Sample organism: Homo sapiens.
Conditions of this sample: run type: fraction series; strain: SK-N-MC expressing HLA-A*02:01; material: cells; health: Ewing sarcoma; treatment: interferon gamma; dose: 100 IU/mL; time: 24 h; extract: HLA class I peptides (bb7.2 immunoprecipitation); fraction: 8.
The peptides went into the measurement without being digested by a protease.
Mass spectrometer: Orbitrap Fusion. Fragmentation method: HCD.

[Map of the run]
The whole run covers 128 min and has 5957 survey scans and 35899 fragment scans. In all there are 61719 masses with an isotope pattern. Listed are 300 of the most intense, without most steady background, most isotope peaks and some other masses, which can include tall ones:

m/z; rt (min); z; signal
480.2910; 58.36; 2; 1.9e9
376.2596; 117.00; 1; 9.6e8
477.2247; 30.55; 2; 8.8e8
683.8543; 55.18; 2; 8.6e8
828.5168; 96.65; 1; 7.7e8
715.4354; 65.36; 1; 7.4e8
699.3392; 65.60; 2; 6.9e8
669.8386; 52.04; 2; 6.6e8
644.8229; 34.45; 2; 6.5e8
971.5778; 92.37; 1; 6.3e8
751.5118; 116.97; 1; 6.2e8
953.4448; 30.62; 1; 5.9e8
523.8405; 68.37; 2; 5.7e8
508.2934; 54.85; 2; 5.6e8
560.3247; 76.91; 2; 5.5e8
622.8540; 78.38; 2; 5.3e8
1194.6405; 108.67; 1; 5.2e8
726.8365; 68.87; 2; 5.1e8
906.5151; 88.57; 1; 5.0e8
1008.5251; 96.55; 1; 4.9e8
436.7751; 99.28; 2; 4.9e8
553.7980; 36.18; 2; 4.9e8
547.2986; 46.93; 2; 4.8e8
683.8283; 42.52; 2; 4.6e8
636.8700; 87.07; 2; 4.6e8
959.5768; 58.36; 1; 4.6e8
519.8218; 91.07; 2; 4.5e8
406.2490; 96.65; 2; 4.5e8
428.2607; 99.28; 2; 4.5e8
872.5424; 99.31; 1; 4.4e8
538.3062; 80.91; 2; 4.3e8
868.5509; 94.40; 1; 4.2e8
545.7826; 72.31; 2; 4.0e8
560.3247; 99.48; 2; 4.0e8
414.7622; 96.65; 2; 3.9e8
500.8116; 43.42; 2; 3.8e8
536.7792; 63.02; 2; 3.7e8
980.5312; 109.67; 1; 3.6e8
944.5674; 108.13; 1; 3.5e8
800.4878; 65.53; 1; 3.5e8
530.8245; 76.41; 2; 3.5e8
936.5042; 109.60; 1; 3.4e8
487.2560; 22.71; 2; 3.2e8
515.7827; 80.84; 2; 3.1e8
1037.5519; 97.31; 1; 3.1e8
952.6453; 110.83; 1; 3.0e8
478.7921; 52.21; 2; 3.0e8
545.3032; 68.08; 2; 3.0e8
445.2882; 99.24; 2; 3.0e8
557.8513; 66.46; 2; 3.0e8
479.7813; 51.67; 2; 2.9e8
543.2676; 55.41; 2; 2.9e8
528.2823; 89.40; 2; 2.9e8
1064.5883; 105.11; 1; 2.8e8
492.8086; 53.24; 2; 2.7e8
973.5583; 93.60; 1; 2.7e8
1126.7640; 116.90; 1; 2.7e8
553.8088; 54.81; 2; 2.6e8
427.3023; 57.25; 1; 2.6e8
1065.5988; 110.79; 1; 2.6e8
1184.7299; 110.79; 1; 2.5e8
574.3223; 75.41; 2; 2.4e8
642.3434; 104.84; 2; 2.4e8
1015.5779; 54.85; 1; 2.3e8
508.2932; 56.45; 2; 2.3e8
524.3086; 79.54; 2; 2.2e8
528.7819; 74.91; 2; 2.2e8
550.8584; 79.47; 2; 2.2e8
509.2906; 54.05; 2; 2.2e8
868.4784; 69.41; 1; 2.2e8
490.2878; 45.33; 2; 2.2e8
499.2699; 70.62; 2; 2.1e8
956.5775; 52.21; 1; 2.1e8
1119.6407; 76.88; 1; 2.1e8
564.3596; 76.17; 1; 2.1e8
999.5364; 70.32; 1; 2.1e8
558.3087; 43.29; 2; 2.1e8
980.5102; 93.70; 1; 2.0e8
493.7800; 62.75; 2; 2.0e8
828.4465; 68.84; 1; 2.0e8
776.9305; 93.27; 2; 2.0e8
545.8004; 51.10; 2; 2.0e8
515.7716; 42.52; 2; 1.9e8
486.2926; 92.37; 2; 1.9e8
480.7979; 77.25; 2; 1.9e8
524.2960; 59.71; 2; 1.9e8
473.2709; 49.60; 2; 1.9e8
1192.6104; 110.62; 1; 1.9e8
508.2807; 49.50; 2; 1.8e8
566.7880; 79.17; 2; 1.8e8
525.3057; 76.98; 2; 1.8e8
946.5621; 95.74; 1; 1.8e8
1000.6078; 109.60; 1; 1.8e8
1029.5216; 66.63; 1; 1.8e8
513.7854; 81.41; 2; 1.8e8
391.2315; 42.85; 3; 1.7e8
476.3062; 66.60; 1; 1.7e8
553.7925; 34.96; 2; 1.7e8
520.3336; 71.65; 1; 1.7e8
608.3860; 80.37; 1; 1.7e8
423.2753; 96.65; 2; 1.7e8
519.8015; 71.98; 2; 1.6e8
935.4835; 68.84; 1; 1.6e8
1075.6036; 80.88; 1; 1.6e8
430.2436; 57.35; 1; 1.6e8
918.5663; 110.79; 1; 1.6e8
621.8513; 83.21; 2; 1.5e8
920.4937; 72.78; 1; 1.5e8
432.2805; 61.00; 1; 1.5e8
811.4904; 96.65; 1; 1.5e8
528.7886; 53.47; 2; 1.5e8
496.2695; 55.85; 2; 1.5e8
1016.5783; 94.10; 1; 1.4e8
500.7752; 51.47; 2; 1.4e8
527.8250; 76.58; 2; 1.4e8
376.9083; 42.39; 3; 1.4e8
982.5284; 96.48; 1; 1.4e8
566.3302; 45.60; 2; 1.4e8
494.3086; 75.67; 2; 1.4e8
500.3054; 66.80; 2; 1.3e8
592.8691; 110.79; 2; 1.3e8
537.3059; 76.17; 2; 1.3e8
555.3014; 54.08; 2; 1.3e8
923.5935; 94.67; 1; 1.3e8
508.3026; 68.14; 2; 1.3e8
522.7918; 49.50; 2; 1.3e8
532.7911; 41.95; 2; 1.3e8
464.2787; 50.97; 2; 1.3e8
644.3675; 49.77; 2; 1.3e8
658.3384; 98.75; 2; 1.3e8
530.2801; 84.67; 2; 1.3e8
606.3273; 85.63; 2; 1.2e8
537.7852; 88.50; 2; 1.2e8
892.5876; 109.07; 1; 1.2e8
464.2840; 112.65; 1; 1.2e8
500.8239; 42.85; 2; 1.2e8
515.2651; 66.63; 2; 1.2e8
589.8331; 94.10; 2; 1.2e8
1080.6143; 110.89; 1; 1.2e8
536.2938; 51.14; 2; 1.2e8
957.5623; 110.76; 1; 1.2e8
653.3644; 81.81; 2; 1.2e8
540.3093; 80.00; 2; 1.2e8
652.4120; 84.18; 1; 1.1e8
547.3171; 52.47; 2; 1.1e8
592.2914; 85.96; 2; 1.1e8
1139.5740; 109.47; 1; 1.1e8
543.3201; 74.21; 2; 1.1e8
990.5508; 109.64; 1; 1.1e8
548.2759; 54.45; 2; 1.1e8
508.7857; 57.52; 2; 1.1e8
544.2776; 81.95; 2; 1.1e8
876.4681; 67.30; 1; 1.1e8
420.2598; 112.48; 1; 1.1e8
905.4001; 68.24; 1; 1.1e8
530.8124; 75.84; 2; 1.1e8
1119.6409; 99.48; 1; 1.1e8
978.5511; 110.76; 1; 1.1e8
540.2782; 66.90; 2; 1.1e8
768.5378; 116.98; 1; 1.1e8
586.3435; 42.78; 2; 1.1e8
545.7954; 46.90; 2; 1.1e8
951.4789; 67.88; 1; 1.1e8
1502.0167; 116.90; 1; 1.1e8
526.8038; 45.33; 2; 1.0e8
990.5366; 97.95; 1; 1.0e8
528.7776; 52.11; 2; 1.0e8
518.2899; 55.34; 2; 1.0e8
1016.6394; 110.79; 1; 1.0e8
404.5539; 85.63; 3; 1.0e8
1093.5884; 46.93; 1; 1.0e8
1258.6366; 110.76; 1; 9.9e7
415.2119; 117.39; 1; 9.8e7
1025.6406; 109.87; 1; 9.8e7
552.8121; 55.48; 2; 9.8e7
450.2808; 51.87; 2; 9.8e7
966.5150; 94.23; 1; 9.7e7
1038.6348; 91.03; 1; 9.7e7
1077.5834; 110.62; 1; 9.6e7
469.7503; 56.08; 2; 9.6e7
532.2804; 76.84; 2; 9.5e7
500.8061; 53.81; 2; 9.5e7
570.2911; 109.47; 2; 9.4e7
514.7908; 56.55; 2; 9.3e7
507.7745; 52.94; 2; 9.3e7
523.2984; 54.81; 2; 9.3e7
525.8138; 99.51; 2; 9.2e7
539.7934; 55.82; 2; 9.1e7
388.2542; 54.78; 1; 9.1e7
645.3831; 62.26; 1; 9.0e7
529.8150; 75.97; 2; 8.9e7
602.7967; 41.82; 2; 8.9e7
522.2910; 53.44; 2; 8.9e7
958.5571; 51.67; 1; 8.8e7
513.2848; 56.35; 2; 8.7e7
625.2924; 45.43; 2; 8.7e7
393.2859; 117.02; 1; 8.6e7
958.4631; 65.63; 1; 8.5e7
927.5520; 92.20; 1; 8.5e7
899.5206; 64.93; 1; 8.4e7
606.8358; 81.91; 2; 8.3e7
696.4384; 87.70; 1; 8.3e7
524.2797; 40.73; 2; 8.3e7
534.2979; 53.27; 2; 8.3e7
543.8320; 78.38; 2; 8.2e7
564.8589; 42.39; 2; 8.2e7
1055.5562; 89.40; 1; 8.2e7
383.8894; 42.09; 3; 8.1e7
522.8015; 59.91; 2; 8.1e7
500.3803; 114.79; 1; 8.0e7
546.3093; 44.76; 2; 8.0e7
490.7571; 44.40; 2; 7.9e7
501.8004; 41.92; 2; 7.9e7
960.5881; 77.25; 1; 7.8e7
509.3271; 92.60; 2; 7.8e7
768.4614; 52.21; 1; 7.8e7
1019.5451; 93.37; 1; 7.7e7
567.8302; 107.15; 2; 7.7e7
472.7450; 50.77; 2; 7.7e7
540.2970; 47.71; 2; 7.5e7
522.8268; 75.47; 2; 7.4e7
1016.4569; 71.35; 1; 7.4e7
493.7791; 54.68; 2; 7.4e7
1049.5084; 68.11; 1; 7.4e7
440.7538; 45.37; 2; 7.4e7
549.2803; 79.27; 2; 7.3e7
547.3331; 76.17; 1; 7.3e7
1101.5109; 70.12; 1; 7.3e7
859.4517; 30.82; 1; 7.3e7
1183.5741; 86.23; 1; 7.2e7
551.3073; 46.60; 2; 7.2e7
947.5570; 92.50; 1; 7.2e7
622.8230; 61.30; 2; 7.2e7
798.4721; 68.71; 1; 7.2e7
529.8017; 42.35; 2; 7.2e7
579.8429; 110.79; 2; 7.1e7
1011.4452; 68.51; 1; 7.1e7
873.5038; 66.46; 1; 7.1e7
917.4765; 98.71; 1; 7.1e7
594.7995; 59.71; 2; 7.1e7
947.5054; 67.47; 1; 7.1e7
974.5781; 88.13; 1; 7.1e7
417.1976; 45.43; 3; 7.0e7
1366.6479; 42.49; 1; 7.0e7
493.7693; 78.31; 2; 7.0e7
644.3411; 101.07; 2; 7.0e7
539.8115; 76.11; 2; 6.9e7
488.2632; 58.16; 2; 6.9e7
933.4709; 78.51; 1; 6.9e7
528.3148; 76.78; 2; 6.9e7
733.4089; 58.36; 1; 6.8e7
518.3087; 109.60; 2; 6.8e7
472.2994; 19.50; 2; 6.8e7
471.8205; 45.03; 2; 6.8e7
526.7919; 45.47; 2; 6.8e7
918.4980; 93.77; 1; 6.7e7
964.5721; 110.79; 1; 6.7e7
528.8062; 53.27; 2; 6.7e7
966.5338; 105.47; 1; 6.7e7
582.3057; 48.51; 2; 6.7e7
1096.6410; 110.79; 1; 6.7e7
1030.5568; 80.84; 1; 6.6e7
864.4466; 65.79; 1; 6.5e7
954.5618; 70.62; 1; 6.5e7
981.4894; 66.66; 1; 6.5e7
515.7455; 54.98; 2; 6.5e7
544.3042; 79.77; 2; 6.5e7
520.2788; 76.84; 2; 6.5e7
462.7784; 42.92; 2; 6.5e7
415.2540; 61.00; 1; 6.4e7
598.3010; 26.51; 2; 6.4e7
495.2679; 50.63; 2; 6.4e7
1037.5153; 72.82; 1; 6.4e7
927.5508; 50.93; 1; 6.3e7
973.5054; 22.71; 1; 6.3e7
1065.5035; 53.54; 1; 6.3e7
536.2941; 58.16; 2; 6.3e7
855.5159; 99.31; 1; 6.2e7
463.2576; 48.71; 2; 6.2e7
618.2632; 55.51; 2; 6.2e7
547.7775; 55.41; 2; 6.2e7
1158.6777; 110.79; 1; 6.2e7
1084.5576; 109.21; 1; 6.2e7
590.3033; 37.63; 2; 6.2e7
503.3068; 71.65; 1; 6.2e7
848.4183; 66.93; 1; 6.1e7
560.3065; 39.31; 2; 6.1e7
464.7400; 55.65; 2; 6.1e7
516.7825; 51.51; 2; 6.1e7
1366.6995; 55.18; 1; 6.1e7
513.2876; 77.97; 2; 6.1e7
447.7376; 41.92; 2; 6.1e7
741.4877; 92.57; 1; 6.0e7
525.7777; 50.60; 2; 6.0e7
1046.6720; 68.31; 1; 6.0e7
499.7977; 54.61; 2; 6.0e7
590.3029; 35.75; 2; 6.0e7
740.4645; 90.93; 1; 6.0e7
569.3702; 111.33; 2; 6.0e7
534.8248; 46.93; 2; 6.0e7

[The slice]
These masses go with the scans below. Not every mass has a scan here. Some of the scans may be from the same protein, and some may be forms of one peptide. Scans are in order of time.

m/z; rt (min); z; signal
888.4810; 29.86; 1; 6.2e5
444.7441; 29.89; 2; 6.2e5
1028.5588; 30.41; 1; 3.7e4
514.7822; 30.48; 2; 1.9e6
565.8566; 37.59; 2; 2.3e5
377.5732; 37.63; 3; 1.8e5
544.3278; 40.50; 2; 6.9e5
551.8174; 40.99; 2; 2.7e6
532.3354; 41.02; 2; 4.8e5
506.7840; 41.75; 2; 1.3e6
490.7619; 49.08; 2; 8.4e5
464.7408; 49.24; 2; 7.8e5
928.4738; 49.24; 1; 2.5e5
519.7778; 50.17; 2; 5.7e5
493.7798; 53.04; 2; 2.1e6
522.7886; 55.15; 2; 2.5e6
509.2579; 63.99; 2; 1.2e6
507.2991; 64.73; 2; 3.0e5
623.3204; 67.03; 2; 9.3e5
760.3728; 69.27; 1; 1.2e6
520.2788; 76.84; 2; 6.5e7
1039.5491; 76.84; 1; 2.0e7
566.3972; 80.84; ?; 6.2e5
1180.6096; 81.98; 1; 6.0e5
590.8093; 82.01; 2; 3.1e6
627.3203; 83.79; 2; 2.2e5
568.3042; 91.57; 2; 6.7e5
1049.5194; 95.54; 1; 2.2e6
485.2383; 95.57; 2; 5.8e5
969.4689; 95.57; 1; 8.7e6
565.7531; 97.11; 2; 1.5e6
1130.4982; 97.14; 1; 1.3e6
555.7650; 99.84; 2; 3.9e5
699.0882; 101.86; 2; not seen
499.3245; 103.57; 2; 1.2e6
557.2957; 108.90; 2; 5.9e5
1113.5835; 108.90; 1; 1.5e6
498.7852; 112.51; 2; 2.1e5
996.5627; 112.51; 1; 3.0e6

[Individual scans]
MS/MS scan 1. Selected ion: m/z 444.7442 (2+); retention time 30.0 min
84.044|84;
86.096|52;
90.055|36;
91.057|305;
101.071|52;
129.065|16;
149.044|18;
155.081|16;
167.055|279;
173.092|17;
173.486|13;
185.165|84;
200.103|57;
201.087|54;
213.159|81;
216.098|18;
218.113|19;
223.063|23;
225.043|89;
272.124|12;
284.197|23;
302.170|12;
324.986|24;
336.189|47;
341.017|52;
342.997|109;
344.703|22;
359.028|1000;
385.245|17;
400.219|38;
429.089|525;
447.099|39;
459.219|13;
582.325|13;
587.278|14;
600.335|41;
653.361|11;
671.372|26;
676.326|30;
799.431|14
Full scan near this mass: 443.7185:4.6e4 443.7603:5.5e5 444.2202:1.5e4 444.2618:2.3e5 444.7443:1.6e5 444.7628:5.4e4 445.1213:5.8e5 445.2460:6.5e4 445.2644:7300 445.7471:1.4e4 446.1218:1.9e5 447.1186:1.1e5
Proposed sequence: VLATSQAQA 99%
From: Acyl-CoA 6-desaturase (FADS2, O95864)
Ions assigned: 90.055 (y1), 218.113 (y2), 676.326 (y7), 213.159 (b2), 284.197 (b3), 385.245 (b4), 600.335 (b6), 671.372 (b7), 799.431 (b8), 200.103 (y2-H2O), 201.087 (y2-NH3), 272.124 (y3-NH3), 587.278 (y6-H2O), 582.325 (b6-H2O), 653.361 (b7-H2O), 185.165 (a2), 84.044 (imm(Q-NH3)), 86.096 (imm(L/I)), 101.071 (imm(Q))

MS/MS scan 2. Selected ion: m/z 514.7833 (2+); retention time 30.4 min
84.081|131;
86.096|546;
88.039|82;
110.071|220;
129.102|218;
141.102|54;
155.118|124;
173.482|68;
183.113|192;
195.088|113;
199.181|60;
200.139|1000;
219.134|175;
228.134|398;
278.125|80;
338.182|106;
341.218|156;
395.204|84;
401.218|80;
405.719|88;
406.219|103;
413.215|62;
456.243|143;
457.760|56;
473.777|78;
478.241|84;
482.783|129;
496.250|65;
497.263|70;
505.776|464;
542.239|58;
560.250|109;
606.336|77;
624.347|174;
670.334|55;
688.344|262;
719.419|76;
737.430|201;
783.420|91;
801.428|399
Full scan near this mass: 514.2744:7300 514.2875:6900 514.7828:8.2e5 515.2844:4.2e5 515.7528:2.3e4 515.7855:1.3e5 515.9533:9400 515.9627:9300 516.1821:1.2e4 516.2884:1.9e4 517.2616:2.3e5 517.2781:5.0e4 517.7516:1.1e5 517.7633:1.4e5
Proposed sequence: NLLKM(+15.99)GHTV 98%
From: Cytokine-like nuclear factor N-PAC (GLYR1, Q49A26)
Ions assigned: 219.134 (y2), 413.215 (y4), 560.250 (y5), 688.344 (y6), 801.428 (y7), 401.218 (y7²⁺), 457.760 (y8²⁺), 228.134 (b2), 341.218 (b3), 405.719 (b7²⁺), 456.243 (b8²⁺), 338.182 (y3-H2O), 395.204 (y4-H2O), 496.250 (y5-CH4SO), 542.239 (y5-H2O), 624.347 (y6-CH4SO), 670.334 (y6-H2O), 737.430 (y7-CH4SO), 783.420 (y7-H2O), 200.139 (a2), 482.783 (p-CH4SO²⁺), 505.776 (p-H2O²⁺), 195.088 (int(GH)), 84.081 (imm(K-NH3)), 86.096 (imm(L/I)), 110.071 (imm(H))

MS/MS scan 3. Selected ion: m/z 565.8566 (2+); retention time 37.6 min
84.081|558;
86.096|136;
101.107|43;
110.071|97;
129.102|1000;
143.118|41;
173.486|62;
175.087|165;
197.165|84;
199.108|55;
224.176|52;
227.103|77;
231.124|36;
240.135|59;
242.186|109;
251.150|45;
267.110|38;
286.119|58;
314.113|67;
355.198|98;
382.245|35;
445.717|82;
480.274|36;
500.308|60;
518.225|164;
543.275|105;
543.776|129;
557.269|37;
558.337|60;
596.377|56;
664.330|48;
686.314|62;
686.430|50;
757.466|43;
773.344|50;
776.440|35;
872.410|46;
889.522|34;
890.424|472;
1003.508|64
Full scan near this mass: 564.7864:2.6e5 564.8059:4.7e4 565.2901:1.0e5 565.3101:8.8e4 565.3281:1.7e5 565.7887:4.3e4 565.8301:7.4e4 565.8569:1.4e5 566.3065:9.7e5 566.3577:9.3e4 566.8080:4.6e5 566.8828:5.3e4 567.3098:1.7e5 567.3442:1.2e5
Proposed sequence: KLIHEKHLL 90%
From: MICAL-like protein 1 (MICALL1, Q8N3F8)
Ions assigned: 382.245 (y3), 776.440 (y6), 889.522 (y7), 242.186 (b2), 500.308 (b8²⁺), 224.176 (b2-H2O), 101.107 (a1), 84.081 (imm(K-NH3)), 86.096 (imm(L/I)), 110.071 (imm(H))

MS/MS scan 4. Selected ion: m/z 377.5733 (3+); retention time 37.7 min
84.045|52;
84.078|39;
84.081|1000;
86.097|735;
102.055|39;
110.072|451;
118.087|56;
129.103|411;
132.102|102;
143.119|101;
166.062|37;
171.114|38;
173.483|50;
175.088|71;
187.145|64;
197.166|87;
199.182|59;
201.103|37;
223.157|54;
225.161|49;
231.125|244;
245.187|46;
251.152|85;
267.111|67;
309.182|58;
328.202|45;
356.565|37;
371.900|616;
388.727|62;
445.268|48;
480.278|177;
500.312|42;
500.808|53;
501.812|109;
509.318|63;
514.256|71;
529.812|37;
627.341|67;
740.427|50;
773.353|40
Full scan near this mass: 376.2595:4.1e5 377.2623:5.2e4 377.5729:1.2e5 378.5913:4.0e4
Proposed sequence: KLIHEKHLL 99%
From: MICAL-like protein 1 (MICALL1, Q8N3F8)
Ions assigned: 132.102 (y1), 245.187 (y2), 388.727 (y6²⁺), 445.268 (y7²⁺), 501.812 (y8²⁺), 500.312 (b8²⁺), 225.161 (b2-NH3), 371.900 (p-NH3³⁺), 223.157 (int(IH-CO)), 251.152 (int(IH)), 267.111 (int(HE)), 84.045 (imm(E-H2O)), 84.081 (imm(K-NH3)), 86.097 (imm(L/I)), 102.055 (imm(E)), 110.072 (imm(H))

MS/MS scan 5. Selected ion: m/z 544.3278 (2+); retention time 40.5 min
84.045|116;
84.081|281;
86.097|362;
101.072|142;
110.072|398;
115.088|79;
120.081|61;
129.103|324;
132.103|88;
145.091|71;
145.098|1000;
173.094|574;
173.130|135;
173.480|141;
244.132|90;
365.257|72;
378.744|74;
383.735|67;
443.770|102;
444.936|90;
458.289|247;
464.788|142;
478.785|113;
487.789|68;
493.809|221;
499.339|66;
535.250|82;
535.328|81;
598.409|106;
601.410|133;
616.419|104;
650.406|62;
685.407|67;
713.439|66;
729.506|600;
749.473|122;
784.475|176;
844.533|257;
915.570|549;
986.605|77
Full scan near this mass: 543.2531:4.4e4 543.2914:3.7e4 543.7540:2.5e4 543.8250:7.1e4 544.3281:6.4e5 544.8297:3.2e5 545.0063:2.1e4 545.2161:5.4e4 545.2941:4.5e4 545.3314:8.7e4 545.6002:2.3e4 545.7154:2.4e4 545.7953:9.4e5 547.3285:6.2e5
Proposed sequence: TAADKRLTVL 99%
From: AF4/FMR2 family member 4 (AFF4, Q9UHB7)
Ions assigned: 132.103 (y1), 601.410 (y5), 729.506 (y6), 365.257 (y6²⁺), 844.533 (y7), 915.570 (y8), 458.289 (y8²⁺), 986.605 (y9), 493.809 (y9²⁺), 173.094 (b2), 244.132 (b3), 478.785 (b9²⁺), 145.098 (a2), 535.328 (p-H2O²⁺), 499.339 (int(KRLT)), 84.081 (imm(K-NH3)), 86.097 (imm(L/I))

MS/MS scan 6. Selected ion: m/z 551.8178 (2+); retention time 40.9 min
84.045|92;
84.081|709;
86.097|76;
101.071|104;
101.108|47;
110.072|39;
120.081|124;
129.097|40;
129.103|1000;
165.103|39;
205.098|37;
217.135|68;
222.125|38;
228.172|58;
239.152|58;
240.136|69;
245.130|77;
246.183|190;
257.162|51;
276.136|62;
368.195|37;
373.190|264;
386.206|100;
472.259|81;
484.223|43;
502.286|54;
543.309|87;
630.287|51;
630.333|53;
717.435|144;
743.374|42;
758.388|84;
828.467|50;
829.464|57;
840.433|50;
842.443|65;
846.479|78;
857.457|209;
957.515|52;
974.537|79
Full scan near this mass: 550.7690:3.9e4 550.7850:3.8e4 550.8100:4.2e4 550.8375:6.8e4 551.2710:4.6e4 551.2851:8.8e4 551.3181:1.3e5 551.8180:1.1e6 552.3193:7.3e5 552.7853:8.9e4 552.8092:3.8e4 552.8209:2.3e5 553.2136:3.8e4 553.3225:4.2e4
Proposed sequence: KQEPFQVKV 99%
From: Deubiquitinase MYSM1 (MYSM1, Q5VVJ2)
Ions assigned: 246.183 (y2), 717.435 (y6), 846.479 (y7), 974.537 (y8), 257.162 (b2), 386.206 (b3), 630.333 (b5), 758.388 (b6), 857.457 (b7), 228.172 (y2-H2O), 828.467 (y7-H2O), 957.515 (y8-NH3), 239.152 (b2-H2O), 240.136 (b2-NH3), 368.195 (b3-H2O), 840.433 (b7-NH3), 101.108 (a1), 829.464 (a7), 543.309 (p-NH3²⁺), 373.190 (int(PFQ)), 472.259 (int(PFQV)), 84.045 (imm(E-H2O)), 84.081 (imm(K-NH3)), 101.071 (imm(Q)), 120.081 (imm(F))

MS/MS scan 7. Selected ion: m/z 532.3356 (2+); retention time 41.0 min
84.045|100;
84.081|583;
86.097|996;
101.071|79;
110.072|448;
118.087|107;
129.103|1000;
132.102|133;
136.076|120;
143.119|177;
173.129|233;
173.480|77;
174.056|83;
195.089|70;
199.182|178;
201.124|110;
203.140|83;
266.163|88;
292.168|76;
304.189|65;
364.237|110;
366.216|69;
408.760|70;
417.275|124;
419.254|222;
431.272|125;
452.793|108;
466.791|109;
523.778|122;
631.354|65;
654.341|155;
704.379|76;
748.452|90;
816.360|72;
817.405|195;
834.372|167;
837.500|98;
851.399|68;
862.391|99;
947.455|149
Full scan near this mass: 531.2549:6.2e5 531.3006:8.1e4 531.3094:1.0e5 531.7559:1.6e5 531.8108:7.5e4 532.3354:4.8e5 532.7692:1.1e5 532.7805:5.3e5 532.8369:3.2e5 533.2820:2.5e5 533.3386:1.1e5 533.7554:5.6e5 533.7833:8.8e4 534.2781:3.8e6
Proposed sequence: LLHKQQIAL 99%
From: UV radiation resistance-associated gene protein (UVRAG, Q9P2Y5)
Ions assigned: 132.102 (y1), 203.140 (y2), 837.500 (y7), 419.254 (y7²⁺), 364.237 (b3), 748.452 (b6), 431.272 (b7²⁺), 466.791 (b8²⁺), 366.216 (b6-NH3²⁺), 199.182 (a2), 84.045 (imm(Q-NH3)), 84.081 (imm(K-NH3)), 86.097 (imm(L/I)), 101.071 (imm(Q)), 110.072 (imm(H))

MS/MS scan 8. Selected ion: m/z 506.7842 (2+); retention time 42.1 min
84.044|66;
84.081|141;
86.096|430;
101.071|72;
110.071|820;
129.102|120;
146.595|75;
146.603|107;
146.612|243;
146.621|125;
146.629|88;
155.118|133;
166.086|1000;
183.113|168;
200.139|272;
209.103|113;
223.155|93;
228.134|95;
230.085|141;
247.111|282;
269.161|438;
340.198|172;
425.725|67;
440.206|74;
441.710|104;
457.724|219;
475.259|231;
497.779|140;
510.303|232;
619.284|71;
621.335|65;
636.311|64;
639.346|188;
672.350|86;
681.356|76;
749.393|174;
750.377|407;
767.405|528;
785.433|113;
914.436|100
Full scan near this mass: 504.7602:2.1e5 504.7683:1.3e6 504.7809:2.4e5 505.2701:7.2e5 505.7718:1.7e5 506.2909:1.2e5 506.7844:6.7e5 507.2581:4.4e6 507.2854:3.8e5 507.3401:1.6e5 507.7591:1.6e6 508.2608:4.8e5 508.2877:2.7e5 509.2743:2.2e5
Relative to scan 2, the neutral mass is about 16.00 Da lighter. The peaks in common include that scan's b2. Moved by the same mass: scan 2's y6 to 672.350, y7 to 785.433.
Proposed sequence: NLLKMGHTV 85%
From: Cytokine-like nuclear factor N-PAC (GLYR1, Q49A26)
Ions assigned: 672.350 (y6), 785.433 (y7), 228.134 (b2), 200.139 (a2), 497.779 (p-H2O²⁺), 84.081 (imm(K-NH3)), 86.096 (imm(L/I)), 110.071 (imm(H))
Likely also present: VM(+15.99)QEGLAHI, 2+, precursor 507.26. Ions: 247.111 (b2), 269.161 (y2), 340.198 (y3), 510.303 (y5), 639.346 (y6), 767.405 (y7), 914.436 (y8)

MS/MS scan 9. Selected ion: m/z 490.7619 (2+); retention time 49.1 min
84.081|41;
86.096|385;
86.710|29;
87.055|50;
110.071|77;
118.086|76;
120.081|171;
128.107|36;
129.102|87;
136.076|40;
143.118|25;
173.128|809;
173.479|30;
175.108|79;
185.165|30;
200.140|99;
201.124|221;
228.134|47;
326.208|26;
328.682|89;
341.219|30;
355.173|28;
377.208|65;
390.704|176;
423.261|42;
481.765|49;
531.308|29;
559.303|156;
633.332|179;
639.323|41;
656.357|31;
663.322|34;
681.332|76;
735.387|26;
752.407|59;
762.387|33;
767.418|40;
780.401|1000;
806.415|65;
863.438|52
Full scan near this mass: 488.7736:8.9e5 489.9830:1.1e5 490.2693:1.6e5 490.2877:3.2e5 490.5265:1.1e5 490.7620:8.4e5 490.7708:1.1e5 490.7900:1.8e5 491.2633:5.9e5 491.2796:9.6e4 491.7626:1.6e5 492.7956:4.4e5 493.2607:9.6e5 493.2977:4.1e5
Proposed sequence: SIFGRGSTGV 90%
From: Ethanolaminephosphotransferase 1 (SELENOI, Q9C0D9)
Ions assigned: 118.086 (y1), 175.108 (y2), 633.332 (y7), 780.401 (y8), 390.704 (y8²⁺), 201.124 (b2), 806.415 (b8), 863.438 (b9), 762.387 (y8-H2O), 173.128 (a2), 86.096 (imm(L/I)), 120.081 (imm(F))

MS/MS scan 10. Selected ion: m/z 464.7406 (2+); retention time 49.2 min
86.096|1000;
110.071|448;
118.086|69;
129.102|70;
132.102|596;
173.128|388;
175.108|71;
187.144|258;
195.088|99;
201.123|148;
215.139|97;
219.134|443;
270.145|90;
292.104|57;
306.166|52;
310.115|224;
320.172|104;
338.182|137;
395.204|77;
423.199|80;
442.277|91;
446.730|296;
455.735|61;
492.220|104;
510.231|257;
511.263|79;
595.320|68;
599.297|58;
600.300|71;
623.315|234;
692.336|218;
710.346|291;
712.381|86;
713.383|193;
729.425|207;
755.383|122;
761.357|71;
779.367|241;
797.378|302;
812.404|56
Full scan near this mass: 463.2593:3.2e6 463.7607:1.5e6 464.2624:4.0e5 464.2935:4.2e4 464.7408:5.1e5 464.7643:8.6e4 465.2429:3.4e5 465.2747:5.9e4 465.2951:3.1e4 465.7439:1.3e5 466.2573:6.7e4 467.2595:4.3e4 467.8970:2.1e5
Proposed sequence: SLHGDISSL 99%
From: Nuclear pore complex protein Nup214 (NUP214, P35658)
Ions assigned: 132.102 (y1), 219.134 (y2), 306.166 (y3), 201.123 (b2), 338.182 (b3), 395.204 (b4), 510.231 (b5), 623.315 (b6), 710.346 (b7), 797.378 (b8), 320.172 (b3-H2O), 492.220 (b5-H2O), 692.336 (b7-H2O), 779.367 (b8-H2O), 173.128 (a2), 595.320 (a6), 455.735 (p-H2O²⁺), 195.088 (int(HG)), 310.115 (int(HGD)), 423.199 (int(LHGD)), 86.096 (imm(L/I)), 110.071 (imm(H))

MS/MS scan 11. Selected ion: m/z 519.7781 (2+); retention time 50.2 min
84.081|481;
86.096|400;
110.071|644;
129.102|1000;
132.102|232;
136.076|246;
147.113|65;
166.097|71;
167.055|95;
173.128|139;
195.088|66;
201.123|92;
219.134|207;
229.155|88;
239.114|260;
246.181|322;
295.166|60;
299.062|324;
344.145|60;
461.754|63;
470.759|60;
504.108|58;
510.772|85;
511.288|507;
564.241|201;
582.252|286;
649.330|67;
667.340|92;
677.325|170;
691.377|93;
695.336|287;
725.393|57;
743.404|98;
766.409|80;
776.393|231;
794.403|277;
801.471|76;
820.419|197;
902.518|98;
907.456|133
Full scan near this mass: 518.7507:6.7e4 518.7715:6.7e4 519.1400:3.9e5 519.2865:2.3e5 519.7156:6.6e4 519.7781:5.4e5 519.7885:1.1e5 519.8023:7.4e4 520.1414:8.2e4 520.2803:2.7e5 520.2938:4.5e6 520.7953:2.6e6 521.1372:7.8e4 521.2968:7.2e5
Proposed sequence: KTYQGLESL 80%
From: Cysteine and histidine-rich domain-containing protein 1 (CHORDC1, Q9UHD1), if the peptide is right
Ions assigned: 132.102 (y1), 219.134 (y2), 691.377 (b6), 820.419 (b7), 907.456 (b8), 201.123 (y2-H2O), 510.772 (p-H2O²⁺), 84.081 (imm(K-NH3)), 86.096 (imm(L/I)), 136.076 (imm(Y))
Likely also present: HTVEDLVKV, 2+, precursor 520.29. Ions: 239.114 (b2), 246.181 (y2), 582.252 (b5), 695.336 (b6), 794.403 (b7), 801.471 (y7), 902.518 (y8)

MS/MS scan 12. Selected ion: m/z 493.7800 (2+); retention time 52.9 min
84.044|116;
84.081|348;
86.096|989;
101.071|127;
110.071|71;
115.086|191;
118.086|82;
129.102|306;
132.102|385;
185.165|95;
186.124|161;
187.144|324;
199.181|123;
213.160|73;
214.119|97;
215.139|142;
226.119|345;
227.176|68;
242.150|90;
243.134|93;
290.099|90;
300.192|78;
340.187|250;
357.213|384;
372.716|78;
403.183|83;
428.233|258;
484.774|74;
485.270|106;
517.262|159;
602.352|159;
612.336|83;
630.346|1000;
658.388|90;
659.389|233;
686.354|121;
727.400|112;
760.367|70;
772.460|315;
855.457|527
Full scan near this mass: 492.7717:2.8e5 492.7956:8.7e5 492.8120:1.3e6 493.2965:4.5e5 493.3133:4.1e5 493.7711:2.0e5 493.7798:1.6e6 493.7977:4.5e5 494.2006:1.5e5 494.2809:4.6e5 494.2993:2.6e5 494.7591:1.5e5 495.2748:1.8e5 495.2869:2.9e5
Proposed sequence: KVSSDLPQI 98%
From: Protein NYNRIN (NYNRIN, Q9P2P1)
Ions assigned: 132.102 (y1), 357.213 (y3), 517.262 (b5), 630.346 (b6), 727.400 (b7), 855.457 (b8), 428.233 (b8²⁺), 242.150 (y2-H2O), 243.134 (y2-NH3), 340.187 (y3-NH3), 612.336 (b6-H2O), 602.352 (a6), 484.774 (p-H2O²⁺), 485.270 (p-NH3²⁺), 226.119 (int(PQ)), 290.099 (int(SSD)), 403.183 (int(SSDL)), 84.044 (imm(Q-NH3)), 84.081 (imm(K-NH3)), 86.096 (imm(L/I)), 101.071 (imm(Q))

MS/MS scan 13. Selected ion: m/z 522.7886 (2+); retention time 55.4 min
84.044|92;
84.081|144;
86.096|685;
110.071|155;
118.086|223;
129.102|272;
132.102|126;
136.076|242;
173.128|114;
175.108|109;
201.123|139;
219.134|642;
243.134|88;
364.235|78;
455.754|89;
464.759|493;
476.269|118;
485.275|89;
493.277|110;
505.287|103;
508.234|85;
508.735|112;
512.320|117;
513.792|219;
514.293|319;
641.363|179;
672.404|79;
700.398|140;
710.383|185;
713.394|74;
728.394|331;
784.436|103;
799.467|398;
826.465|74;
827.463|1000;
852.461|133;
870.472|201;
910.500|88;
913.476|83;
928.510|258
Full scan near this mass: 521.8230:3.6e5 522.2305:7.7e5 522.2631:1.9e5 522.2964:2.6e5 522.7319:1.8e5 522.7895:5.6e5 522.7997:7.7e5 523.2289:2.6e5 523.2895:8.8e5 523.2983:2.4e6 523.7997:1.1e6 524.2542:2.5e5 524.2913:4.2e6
Proposed sequence: RLDQTVAEL 50%
From: Tubulin-specific chaperone cofactor E-like protein (TBCEL, Q5QJ74), if the peptide is right
Ions assigned: 132.102 (y1), 713.394 (b6), 784.436 (b7), 913.476 (b8), 243.134 (y2-H2O), 514.293 (y5-H2O), 870.472 (y8-H2O), 513.792 (p-H2O²⁺), 84.044 (imm(E-H2O)), 86.096 (imm(L/I))
Likely also present: RLIEESVTV, 2+, precursor 523.30. Ions: 118.086 (y1), 219.134 (y2), 512.320 (b4), 641.363 (b5), 728.394 (b6), 827.463 (b7), 928.510 (b8)

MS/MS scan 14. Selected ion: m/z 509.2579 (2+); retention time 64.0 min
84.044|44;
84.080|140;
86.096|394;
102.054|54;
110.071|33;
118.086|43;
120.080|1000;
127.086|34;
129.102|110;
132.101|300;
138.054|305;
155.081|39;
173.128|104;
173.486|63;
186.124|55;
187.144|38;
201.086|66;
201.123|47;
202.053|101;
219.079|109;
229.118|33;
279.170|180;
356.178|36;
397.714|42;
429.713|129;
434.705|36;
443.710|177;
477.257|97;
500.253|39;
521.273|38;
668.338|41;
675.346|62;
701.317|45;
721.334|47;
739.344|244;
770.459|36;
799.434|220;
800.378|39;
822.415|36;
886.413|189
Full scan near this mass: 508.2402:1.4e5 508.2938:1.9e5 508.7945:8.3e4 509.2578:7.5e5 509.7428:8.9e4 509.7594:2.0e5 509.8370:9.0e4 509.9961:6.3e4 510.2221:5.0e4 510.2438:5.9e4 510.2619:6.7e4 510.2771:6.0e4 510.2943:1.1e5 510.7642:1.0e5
Proposed sequence: AM(+15.99)GKTSFFL 90%
From: Cytokine-like nuclear factor N-PAC (GLYR1, Q49A26)
Ions assigned: 132.101 (y1), 279.170 (y2), 799.434 (y7), 219.079 (b2), 739.344 (b7), 886.413 (b8), 443.710 (b8²⁺), 155.081 (b2-CH4SO), 675.346 (b7-CH4SO), 721.334 (b7-H2O), 822.415 (b8-CH4SO), 434.705 (b8-H2O²⁺), 477.257 (p-CH4SO²⁺), 500.253 (p-H2O²⁺), 186.124 (int(GK)), 84.080 (imm(K-NH3)), 86.096 (imm(L/I)), 120.080 (imm(F))

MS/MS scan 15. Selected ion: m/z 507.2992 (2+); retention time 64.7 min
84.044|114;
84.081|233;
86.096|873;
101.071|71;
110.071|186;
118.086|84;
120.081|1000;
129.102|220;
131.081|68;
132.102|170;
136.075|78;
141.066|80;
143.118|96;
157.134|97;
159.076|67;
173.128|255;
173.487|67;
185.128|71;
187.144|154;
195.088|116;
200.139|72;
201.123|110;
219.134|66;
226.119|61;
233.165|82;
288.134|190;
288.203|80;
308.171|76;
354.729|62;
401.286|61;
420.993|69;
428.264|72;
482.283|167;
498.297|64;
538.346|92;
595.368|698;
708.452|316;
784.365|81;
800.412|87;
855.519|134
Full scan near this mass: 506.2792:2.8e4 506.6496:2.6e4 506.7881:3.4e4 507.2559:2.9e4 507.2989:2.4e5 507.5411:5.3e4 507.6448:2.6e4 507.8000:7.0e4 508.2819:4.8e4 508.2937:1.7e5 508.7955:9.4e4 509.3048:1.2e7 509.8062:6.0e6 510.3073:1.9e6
Proposed sequence: GTFLGHIRL 99%
From: Nuclear inhibitor of protein phosphatase 1 (PPP1R8, Q12972)
Ions assigned: 132.102 (y1), 288.203 (y2), 401.286 (y3), 538.346 (y4), 595.368 (y5), 708.452 (y6), 354.729 (y6²⁺), 855.519 (y7), 428.264 (y7²⁺), 159.076 (b2), 141.066 (b2-H2O), 288.134 (b3-H2O), 131.081 (a2), 498.297 (p-H2O²⁺), 195.088 (int(GH)), 308.171 (int(LGH)), 86.096 (imm(L/I)), 110.071 (imm(H)), 120.081 (imm(F))

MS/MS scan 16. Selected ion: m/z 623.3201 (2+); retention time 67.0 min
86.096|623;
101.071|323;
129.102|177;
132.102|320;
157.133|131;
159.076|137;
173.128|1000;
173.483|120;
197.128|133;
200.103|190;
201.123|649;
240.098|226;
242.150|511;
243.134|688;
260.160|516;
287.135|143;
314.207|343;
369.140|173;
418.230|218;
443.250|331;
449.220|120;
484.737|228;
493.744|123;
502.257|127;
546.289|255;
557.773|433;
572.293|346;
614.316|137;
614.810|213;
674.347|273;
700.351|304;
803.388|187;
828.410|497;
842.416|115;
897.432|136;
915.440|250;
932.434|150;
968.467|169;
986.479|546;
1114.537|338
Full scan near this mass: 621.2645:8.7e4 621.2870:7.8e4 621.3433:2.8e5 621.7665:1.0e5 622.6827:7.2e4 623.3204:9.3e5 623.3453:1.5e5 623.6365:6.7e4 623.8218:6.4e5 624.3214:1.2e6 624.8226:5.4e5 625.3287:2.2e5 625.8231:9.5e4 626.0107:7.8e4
Proposed sequence: SLLEEQQSAQL 99%
From: Nuclear pore complex protein Nup214 (NUP214, P35658)
Ions assigned: 132.102 (y1), 260.160 (y2), 418.230 (y4), 546.289 (y5), 674.347 (y6), 803.388 (y7), 932.434 (y8), 201.123 (b2), 314.207 (b3), 443.250 (b4), 572.293 (b5), 700.351 (b6), 828.410 (b7), 915.440 (b8), 986.479 (b9), 1114.537 (b10), 242.150 (y2-H2O), 243.134 (y2-NH3), 897.432 (b8-H2O), 968.467 (b9-H2O), 173.128 (a2), 614.316 (p-H2O²⁺), 614.810 (p-NH3²⁺), 159.076 (int(SA)), 200.103 (int(AQ)), 287.135 (int(QSA)), 86.096 (imm(L/I)), 101.071 (imm(Q))

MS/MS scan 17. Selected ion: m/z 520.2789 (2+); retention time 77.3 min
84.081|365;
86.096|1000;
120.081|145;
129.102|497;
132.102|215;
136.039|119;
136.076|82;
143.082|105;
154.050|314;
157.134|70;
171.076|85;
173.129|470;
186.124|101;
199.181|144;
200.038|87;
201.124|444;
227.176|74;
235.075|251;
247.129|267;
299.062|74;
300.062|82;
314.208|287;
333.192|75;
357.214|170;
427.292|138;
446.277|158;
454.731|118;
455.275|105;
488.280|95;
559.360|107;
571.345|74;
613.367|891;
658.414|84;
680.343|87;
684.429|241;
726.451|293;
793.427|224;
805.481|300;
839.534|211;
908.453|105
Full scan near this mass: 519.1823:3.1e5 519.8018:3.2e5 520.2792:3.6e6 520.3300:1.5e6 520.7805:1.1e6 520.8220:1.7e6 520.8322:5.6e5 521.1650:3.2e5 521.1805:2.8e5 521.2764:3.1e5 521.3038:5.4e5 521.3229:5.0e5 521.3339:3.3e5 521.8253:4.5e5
Proposed sequence: SM(+15.99)FGKLIDL 99%
From: Integrator complex subunit 14 (INTS14, Q96SY0)
Ions assigned: 132.102 (y1), 247.129 (y2), 658.414 (y6), 805.481 (y7), 235.075 (b2), 680.343 (b6), 793.427 (b7), 908.453 (b8), 454.731 (b8²⁺), 171.076 (b2-CH4SO), 488.280 (p-CH4SO²⁺), 333.192 (int(FGK)), 446.277 (int(FGKL)), 84.081 (imm(K-NH3)), 86.096 (imm(L/I)), 120.081 (imm(F))

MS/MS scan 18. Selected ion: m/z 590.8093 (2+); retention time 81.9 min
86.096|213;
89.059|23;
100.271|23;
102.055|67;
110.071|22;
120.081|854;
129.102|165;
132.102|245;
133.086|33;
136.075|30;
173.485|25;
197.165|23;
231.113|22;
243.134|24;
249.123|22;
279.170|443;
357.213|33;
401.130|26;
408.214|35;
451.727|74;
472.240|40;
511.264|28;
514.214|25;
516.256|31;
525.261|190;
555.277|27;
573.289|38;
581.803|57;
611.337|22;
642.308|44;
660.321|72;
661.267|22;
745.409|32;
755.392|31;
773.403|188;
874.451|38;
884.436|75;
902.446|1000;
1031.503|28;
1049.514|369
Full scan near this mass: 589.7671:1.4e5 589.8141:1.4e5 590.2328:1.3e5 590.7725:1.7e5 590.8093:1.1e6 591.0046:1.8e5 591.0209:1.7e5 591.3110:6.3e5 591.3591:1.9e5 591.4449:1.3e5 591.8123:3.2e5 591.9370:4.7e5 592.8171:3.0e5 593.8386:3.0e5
Proposed sequence: KLDDTSLEFL 99%
From: F-box/LRR-repeat protein 4 (FBXL4, Q9UKA2)
Ions assigned: 132.102 (y1), 279.170 (y2), 408.214 (y3), 357.213 (b3), 472.240 (b4), 573.289 (b5), 660.321 (b6), 773.403 (b7), 902.446 (b8), 451.727 (b8²⁺), 1049.514 (b9), 525.261 (b9²⁺), 555.277 (b5-H2O), 642.308 (b6-H2O), 755.392 (b7-H2O), 884.436 (b8-H2O), 1031.503 (b9-H2O), 516.256 (b9-H2O²⁺), 745.409 (a7), 874.451 (a8), 581.803 (p-H2O²⁺), 243.134 (int(LE)), 86.096 (imm(L/I)), 102.055 (imm(E)), 120.081 (imm(F))

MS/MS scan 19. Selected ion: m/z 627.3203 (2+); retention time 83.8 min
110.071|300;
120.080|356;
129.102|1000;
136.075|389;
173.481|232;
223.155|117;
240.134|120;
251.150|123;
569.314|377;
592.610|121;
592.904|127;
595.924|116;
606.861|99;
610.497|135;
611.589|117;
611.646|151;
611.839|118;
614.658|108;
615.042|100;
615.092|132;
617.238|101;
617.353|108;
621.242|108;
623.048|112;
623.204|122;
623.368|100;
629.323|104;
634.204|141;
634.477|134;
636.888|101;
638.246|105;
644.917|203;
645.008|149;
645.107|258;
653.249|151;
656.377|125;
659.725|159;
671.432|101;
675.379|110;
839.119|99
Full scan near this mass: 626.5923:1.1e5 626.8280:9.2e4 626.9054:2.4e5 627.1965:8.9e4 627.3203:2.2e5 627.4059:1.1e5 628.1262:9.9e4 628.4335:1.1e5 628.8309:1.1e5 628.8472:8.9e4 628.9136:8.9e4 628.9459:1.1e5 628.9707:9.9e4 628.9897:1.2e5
Proposed sequence: no confident match

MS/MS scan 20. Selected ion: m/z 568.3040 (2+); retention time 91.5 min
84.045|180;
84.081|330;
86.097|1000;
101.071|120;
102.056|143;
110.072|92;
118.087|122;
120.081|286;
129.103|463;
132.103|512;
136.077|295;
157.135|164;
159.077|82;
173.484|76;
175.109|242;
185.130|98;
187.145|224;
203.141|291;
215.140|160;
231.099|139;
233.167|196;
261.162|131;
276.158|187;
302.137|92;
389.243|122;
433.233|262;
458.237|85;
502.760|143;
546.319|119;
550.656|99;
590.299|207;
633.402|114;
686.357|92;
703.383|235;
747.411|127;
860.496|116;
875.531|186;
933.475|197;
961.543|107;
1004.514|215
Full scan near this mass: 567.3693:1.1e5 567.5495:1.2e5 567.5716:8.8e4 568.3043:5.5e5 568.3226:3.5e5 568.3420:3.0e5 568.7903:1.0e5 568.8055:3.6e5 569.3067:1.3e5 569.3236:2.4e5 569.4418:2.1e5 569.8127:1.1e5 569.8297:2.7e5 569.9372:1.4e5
Proposed sequence: ALQNYLTEAL 99%
From: Transcription factor AP-2-beta (TFAP2B, Q92481) (or a close relative)
Ions assigned: 132.103 (y1), 203.141 (y2), 433.233 (y4), 546.319 (y5), 185.130 (b2), 590.299 (b5), 703.383 (b6), 933.475 (b8), 1004.514 (b9), 686.357 (b6-NH3), 157.135 (a2), 187.145 (int(LT-CO)), 215.140 (int(LT)), 231.099 (int(TE)), 302.137 (int(TEA)), 84.045 (imm(E-H2O)), 86.097 (imm(L/I)), 101.071 (imm(Q)), 102.056 (imm(E)), 136.077 (imm(Y))

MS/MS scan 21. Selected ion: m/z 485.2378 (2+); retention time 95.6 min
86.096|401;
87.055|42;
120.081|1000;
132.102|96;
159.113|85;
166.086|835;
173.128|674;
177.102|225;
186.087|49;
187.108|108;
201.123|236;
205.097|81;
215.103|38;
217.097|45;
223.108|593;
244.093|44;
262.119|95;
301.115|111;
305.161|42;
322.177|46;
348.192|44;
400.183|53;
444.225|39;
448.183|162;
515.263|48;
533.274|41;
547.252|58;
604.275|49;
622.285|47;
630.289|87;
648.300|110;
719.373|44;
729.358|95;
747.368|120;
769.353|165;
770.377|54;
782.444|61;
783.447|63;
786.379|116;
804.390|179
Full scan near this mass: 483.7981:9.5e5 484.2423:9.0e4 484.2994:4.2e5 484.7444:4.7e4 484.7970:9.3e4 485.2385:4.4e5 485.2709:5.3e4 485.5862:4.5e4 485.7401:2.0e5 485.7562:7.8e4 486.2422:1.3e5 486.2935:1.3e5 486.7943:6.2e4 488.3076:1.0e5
Proposed sequence: SIFGGADVGF 99%
From: UV radiation resistance-associated gene protein (UVRAG, Q9P2Y5)
Ions assigned: 166.086 (y1), 223.108 (y2), 322.177 (y3), 622.285 (y7), 769.353 (y8), 201.123 (b2), 348.192 (b3), 533.274 (b6), 648.300 (b7), 747.368 (b8), 804.390 (b9), 205.097 (y2-H2O), 547.252 (y6-H2O), 604.275 (y7-H2O), 444.225 (b5-H2O), 515.263 (b6-H2O), 630.289 (b7-H2O), 729.358 (b8-H2O), 786.379 (b9-H2O), 173.128 (a2), 719.373 (a8), 186.087 (int(GGA)), 187.108 (int(DV-CO)), 215.103 (int(DV)), 244.093 (int(GAD)), 262.119 (int(FGG)), 301.115 (int(GGAD)), 86.096 (imm(L/I)), 120.081 (imm(F))

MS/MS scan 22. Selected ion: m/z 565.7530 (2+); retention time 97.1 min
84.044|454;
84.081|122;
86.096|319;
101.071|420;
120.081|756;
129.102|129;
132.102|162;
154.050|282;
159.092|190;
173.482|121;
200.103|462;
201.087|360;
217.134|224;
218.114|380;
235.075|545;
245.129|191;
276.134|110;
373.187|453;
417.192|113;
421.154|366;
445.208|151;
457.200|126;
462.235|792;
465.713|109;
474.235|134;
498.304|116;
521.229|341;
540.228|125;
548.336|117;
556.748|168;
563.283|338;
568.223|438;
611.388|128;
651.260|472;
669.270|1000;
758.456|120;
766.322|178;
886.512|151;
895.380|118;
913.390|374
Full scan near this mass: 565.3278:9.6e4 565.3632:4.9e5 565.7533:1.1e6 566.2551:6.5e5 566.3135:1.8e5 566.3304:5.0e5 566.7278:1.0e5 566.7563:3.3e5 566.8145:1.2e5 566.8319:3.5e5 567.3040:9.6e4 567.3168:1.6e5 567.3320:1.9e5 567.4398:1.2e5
Proposed sequence: SM(+15.99)WFTPFQA 99%
From: Protein virilizer homolog (VIRMA, Q69YN4)
Ions assigned: 218.114 (y2), 462.235 (y4), 563.283 (y5), 235.075 (b2), 421.154 (b3), 568.223 (b4), 669.270 (b5), 766.322 (b6), 913.390 (b7), 200.103 (y2-H2O), 201.087 (y2-NH3), 445.208 (y4-NH3), 651.260 (b5-H2O), 895.380 (b7-H2O), 540.228 (a4), 556.748 (p-H2O²⁺), 217.134 (int(PF-CO)), 245.129 (int(PF)), 276.134 (int(FQ)), 373.187 (int(PFQ)), 474.235 (int(TPFQ)), 84.044 (imm(Q-NH3)), 101.071 (imm(Q)), 120.081 (imm(F)), 159.092 (imm(W))

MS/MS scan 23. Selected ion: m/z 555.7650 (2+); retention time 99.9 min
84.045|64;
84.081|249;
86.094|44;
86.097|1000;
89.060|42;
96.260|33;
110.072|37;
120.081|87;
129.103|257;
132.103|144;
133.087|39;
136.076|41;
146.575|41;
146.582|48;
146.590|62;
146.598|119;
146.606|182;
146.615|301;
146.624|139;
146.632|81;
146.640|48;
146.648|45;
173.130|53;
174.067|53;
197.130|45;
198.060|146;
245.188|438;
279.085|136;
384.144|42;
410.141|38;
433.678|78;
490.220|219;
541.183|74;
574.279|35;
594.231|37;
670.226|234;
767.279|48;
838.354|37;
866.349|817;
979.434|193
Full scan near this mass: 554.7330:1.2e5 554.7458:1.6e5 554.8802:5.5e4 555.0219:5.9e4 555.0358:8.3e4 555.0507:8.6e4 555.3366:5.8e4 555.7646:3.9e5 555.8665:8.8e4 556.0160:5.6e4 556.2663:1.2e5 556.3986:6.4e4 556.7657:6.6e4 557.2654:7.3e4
Proposed sequence: M(+15.99)MFDEPVLL 60% or MM(+15.99)FDEPVLL 40%
From: E3 ubiquitin-protein ligase MYCBP2 (MYCBP2, O75592)
Ions assigned (top candidate): 132.103 (y1), 245.188 (y2), 279.085 (b2), 541.183 (b4), 670.226 (b5), 767.279 (b6), 866.349 (b7), 979.434 (b8), 838.354 (a7), 197.130 (int(PV)), 84.045 (imm(E-H2O)), 86.097 (imm(L/I)), 120.081 (imm(F))

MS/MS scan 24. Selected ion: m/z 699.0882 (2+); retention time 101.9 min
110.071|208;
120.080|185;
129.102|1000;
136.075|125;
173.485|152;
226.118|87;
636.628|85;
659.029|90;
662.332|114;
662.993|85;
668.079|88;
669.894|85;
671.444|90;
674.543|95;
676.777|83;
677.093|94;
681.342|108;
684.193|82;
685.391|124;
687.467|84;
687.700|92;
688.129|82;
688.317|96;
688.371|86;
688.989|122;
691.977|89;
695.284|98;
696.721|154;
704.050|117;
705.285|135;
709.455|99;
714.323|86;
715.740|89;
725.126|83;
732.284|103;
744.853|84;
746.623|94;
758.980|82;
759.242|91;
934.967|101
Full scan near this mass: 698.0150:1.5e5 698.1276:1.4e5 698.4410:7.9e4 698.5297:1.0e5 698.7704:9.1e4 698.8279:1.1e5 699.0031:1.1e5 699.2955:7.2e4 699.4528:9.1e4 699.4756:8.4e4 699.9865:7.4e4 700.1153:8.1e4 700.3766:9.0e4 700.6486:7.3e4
Proposed sequence: unidentified

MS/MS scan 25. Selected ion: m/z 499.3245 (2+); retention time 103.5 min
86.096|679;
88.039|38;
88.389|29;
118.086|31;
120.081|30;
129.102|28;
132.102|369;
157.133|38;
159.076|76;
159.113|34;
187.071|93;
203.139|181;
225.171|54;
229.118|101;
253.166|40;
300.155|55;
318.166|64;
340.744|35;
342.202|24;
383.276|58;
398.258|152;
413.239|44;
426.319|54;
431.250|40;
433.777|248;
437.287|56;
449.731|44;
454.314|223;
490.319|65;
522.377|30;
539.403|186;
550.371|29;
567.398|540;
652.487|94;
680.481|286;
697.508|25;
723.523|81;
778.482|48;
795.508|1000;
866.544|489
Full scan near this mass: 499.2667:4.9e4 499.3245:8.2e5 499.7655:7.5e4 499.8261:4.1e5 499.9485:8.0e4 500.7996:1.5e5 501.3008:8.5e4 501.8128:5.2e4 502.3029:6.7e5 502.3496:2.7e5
Proposed sequence: RLLALLDAL 99%
From: Protein virilizer homolog (VIRMA, Q69YN4)
Ions assigned: 132.102 (y1), 203.139 (y2), 318.166 (y3), 431.250 (y4), 383.276 (b3), 454.314 (b4), 567.398 (b5), 680.481 (b6), 340.744 (b6²⁺), 795.508 (b7), 398.258 (b7²⁺), 866.544 (b8), 433.777 (b8²⁺), 300.155 (y3-H2O), 413.239 (y4-H2O), 253.166 (b2-NH3), 437.287 (b4-NH3), 550.371 (b5-NH3), 778.482 (b7-NH3), 426.319 (a4), 539.403 (a5), 652.487 (a6), 490.319 (p-H2O²⁺), 159.076 (int(DA-CO)), 187.071 (int(DA)), 229.118 (int(LD)), 342.202 (int(LLD)), 86.096 (imm(L/I)), 88.039 (imm(D))

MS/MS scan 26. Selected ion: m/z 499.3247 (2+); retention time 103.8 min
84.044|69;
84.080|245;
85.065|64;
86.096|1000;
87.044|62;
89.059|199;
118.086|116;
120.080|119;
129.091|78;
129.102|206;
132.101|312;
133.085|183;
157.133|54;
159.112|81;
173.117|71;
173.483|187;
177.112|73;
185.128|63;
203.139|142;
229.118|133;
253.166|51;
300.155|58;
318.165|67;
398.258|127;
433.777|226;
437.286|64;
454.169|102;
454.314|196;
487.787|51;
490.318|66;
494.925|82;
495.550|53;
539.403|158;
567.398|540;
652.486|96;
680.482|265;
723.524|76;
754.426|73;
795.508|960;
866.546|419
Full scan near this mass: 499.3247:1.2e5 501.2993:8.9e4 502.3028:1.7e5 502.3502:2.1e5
Same precursor as scan 25 and at about the same time. Shared peaks include that scan's b6, b7, b7²⁺, b8, b8²⁺, y1, y2 and y3.
Proposed sequence: RLLALLDAL 99%
From: Protein virilizer homolog (VIRMA, Q69YN4)
Ions assigned: 132.101 (y1), 203.139 (y2), 318.165 (y3), 454.314 (b4), 567.398 (b5), 680.482 (b6), 795.508 (b7), 398.258 (b7²⁺), 866.546 (b8), 433.777 (b8²⁺), 185.128 (y2-H2O), 300.155 (y3-H2O), 253.166 (b2-NH3), 437.286 (b4-NH3), 539.403 (a5), 652.486 (a6), 490.318 (p-H2O²⁺), 229.118 (int(LD)), 86.096 (imm(L/I))

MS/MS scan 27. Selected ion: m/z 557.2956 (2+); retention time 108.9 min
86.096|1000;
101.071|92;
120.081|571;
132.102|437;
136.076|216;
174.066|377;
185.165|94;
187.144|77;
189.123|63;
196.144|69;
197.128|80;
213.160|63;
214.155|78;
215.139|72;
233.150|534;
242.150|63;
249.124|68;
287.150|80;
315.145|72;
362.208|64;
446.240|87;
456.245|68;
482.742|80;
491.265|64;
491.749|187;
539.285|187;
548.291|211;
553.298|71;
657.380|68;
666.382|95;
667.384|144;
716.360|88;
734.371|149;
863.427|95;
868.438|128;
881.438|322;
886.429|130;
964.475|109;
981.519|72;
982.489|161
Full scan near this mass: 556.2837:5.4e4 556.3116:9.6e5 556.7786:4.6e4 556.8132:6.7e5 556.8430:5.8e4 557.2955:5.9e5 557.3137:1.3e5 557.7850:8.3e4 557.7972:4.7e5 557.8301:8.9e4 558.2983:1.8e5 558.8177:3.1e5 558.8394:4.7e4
Proposed sequence: QLLDTYFTL 98%
From: UV radiation resistance-associated gene protein (UVRAG, Q9P2Y5)
Ions assigned: 132.102 (y1), 233.150 (y2), 242.150 (b2), 734.371 (b6), 881.438 (b7), 982.489 (b8), 215.139 (y2-H2O), 362.208 (y3-H2O), 553.298 (b5-H2O), 716.360 (b6-H2O), 863.427 (b7-H2O), 964.475 (b8-H2O), 101.071 (a1), 214.155 (a2), 548.291 (p-H2O²⁺), 249.124 (int(FT)), 86.096 (imm(L/I)), 120.081 (imm(F)), 136.076 (imm(Y))

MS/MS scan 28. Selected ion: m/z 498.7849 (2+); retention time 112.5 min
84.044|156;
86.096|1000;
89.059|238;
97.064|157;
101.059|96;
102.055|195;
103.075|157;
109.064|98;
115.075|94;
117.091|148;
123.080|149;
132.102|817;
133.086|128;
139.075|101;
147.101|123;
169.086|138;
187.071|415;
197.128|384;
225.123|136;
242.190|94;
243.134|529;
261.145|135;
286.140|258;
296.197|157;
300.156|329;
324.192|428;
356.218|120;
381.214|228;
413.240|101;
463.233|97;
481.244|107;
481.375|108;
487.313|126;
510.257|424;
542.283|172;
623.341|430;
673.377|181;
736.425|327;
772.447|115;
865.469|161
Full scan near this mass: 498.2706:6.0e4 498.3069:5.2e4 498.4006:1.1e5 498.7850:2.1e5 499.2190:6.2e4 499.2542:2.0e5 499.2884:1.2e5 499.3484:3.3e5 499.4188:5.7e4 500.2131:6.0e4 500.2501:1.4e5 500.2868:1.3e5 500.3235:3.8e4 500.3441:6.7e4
Proposed sequence: (-17.03)-QLVGELLEL 99%
From: Protein NYNRIN (NYNRIN, Q9P2P1)
Ions assigned: 132.102 (y1), 261.145 (y2), 487.313 (y4), 673.377 (y6), 772.447 (y7), 225.123 (b2), 324.192 (b3), 381.214 (b4), 510.257 (b5), 623.341 (b6), 736.425 (b7), 865.469 (b8), 243.134 (y2-H2O), 356.218 (y3-H2O), 84.044 (a1), 197.128 (a2), 296.197 (a3), 187.071 (int(GE)), 286.140 (int(VGE)), 300.156 (int(GEL)), 413.240 (int(GELL)), 86.096 (imm(L/I)), 102.055 (imm(E))

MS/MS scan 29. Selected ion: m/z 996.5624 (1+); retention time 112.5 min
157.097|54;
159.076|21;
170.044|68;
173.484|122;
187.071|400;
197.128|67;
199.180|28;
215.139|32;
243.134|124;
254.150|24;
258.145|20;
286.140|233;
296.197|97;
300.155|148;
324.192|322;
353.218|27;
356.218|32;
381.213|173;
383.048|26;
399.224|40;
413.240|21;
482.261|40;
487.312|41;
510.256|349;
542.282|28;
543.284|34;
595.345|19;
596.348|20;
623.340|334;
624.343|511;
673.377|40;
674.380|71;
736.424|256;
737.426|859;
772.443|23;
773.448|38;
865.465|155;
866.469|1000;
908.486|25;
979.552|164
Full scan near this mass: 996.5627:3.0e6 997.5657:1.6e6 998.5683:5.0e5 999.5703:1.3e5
The same neutral mass as scan 28, at another charge and at about the same time. The peaks in common include that scan's b4, b5, b6, b7, b8, y4, y6 and y7.
Proposed sequence: (-17.03)-QLVGELLEL 99%
From: Protein NYNRIN (NYNRIN, Q9P2P1)
Ions assigned: 487.312 (y4), 673.377 (y6), 772.443 (y7), 324.192 (b3), 381.213 (b4), 510.256 (b5), 623.340 (b6), 736.424 (b7), 865.465 (b8), 243.134 (y2-H2O), 356.218 (y3-H2O), 197.128 (a2), 296.197 (a3), 353.218 (a4), 482.261 (a5), 595.345 (a6), 286.140 (int(VGE)), 300.155 (int(GEL)), 399.224 (int(LVGE)), 413.240 (int(GELL))

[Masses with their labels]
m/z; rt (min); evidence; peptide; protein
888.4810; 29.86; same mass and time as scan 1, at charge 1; VLATSQAQA; FADS2
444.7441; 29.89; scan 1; VLATSQAQA; FADS2
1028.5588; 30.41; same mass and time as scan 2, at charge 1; NLLKM(+15.99)GHTV; GLYR1
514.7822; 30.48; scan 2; NLLKM(+15.99)GHTV; GLYR1
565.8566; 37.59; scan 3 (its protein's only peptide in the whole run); KLIHEKHLL; MICALL1 (rests on one peptide)
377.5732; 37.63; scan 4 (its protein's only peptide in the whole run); KLIHEKHLL; MICALL1 (rests on one peptide)
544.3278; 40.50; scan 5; TAADKRLTVL; AFF4
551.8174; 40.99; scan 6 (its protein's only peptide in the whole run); KQEPFQVKV; MYSM1 (rests on one peptide)
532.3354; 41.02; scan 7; LLHKQQIAL; UVRAG
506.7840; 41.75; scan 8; NLLKMGHTV; GLYR1
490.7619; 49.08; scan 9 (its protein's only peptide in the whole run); SIFGRGSTGV; SELENOI (rests on one peptide)
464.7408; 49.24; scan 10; SLHGDISSL; NUP214
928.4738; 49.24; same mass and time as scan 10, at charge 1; SLHGDISSL; NUP214
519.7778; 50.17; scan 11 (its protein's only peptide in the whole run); KTYQGLESL (uncertain); CHORDC1, if the peptide is right (rests on one peptide)
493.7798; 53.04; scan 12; KVSSDLPQI; NYNRIN
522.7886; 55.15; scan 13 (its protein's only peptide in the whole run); RLDQTVAEL (only a guess); TBCEL, if the peptide is right (rests on one peptide)
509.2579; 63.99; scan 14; AM(+15.99)GKTSFFL; GLYR1
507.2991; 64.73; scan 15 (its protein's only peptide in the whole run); GTFLGHIRL; PPP1R8 (rests on one peptide)
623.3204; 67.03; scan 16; SLLEEQQSAQL; NUP214
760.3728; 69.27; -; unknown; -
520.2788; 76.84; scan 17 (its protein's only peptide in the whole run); SM(+15.99)FGKLIDL; INTS14 (rests on one peptide)
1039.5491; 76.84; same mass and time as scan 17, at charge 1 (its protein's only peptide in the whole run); SM(+15.99)FGKLIDL; INTS14 (rests on one peptide)
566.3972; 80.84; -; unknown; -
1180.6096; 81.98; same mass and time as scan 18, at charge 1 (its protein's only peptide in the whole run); KLDDTSLEFL; FBXL4 (rests on one peptide)
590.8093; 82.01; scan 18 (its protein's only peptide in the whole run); KLDDTSLEFL; FBXL4 (rests on one peptide)
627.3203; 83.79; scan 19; unknown; -
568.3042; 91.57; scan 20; ALQNYLTEAL; TFAP2B (or a close relative)
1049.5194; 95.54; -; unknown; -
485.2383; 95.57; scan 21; SIFGGADVGF; UVRAG
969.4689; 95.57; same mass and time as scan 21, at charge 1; SIFGGADVGF; UVRAG
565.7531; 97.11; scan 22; SM(+15.99)WFTPFQA; VIRMA
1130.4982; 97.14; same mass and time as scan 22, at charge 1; SM(+15.99)WFTPFQA; VIRMA
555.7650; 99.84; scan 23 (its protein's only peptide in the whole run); M(+15.99)MFDEPVLL (site uncertain); MYCBP2 (rests on one peptide)
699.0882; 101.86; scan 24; unknown; -
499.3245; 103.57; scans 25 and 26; RLLALLDAL; VIRMA
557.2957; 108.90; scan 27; QLLDTYFTL; UVRAG
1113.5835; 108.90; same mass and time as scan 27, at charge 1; QLLDTYFTL; UVRAG
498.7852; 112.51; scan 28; (-17.03)-QLVGELLEL; NYNRIN
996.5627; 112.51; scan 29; (-17.03)-QLVGELLEL; NYNRIN

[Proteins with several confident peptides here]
- Scans 2, 8 and 14: 2 peptides of Cytokine-like nuclear factor N-PAC (GLYR1, Q49A26). These scans cover residues 285-293 and 419-427 of its 553 residues.
- Scans 7, 21 and 27: 3 peptides of UV radiation resistance-associated gene protein (UVRAG, Q9P2Y5). These scans cover residues 60-68, 264-272 and 483-492 of its 699 residues.
- Scans 10 and 16: 2 peptides of Nuclear pore complex protein Nup214 (NUP214, P35658). These scans cover residues 760-768 and 1516-1526 of its 2090 residues.
- Scans 12, 28 and 29: 2 peptides of Protein NYNRIN (NYNRIN, Q9P2P1). These scans cover residues 471-479 and 1792-1800 of its 1898 residues.
- Scans 22, 25 and 26: 2 peptides of Protein virilizer homolog (VIRMA, Q69YN4). These scans cover residues 1224-1232 and 1530-1538 of its 1812 residues.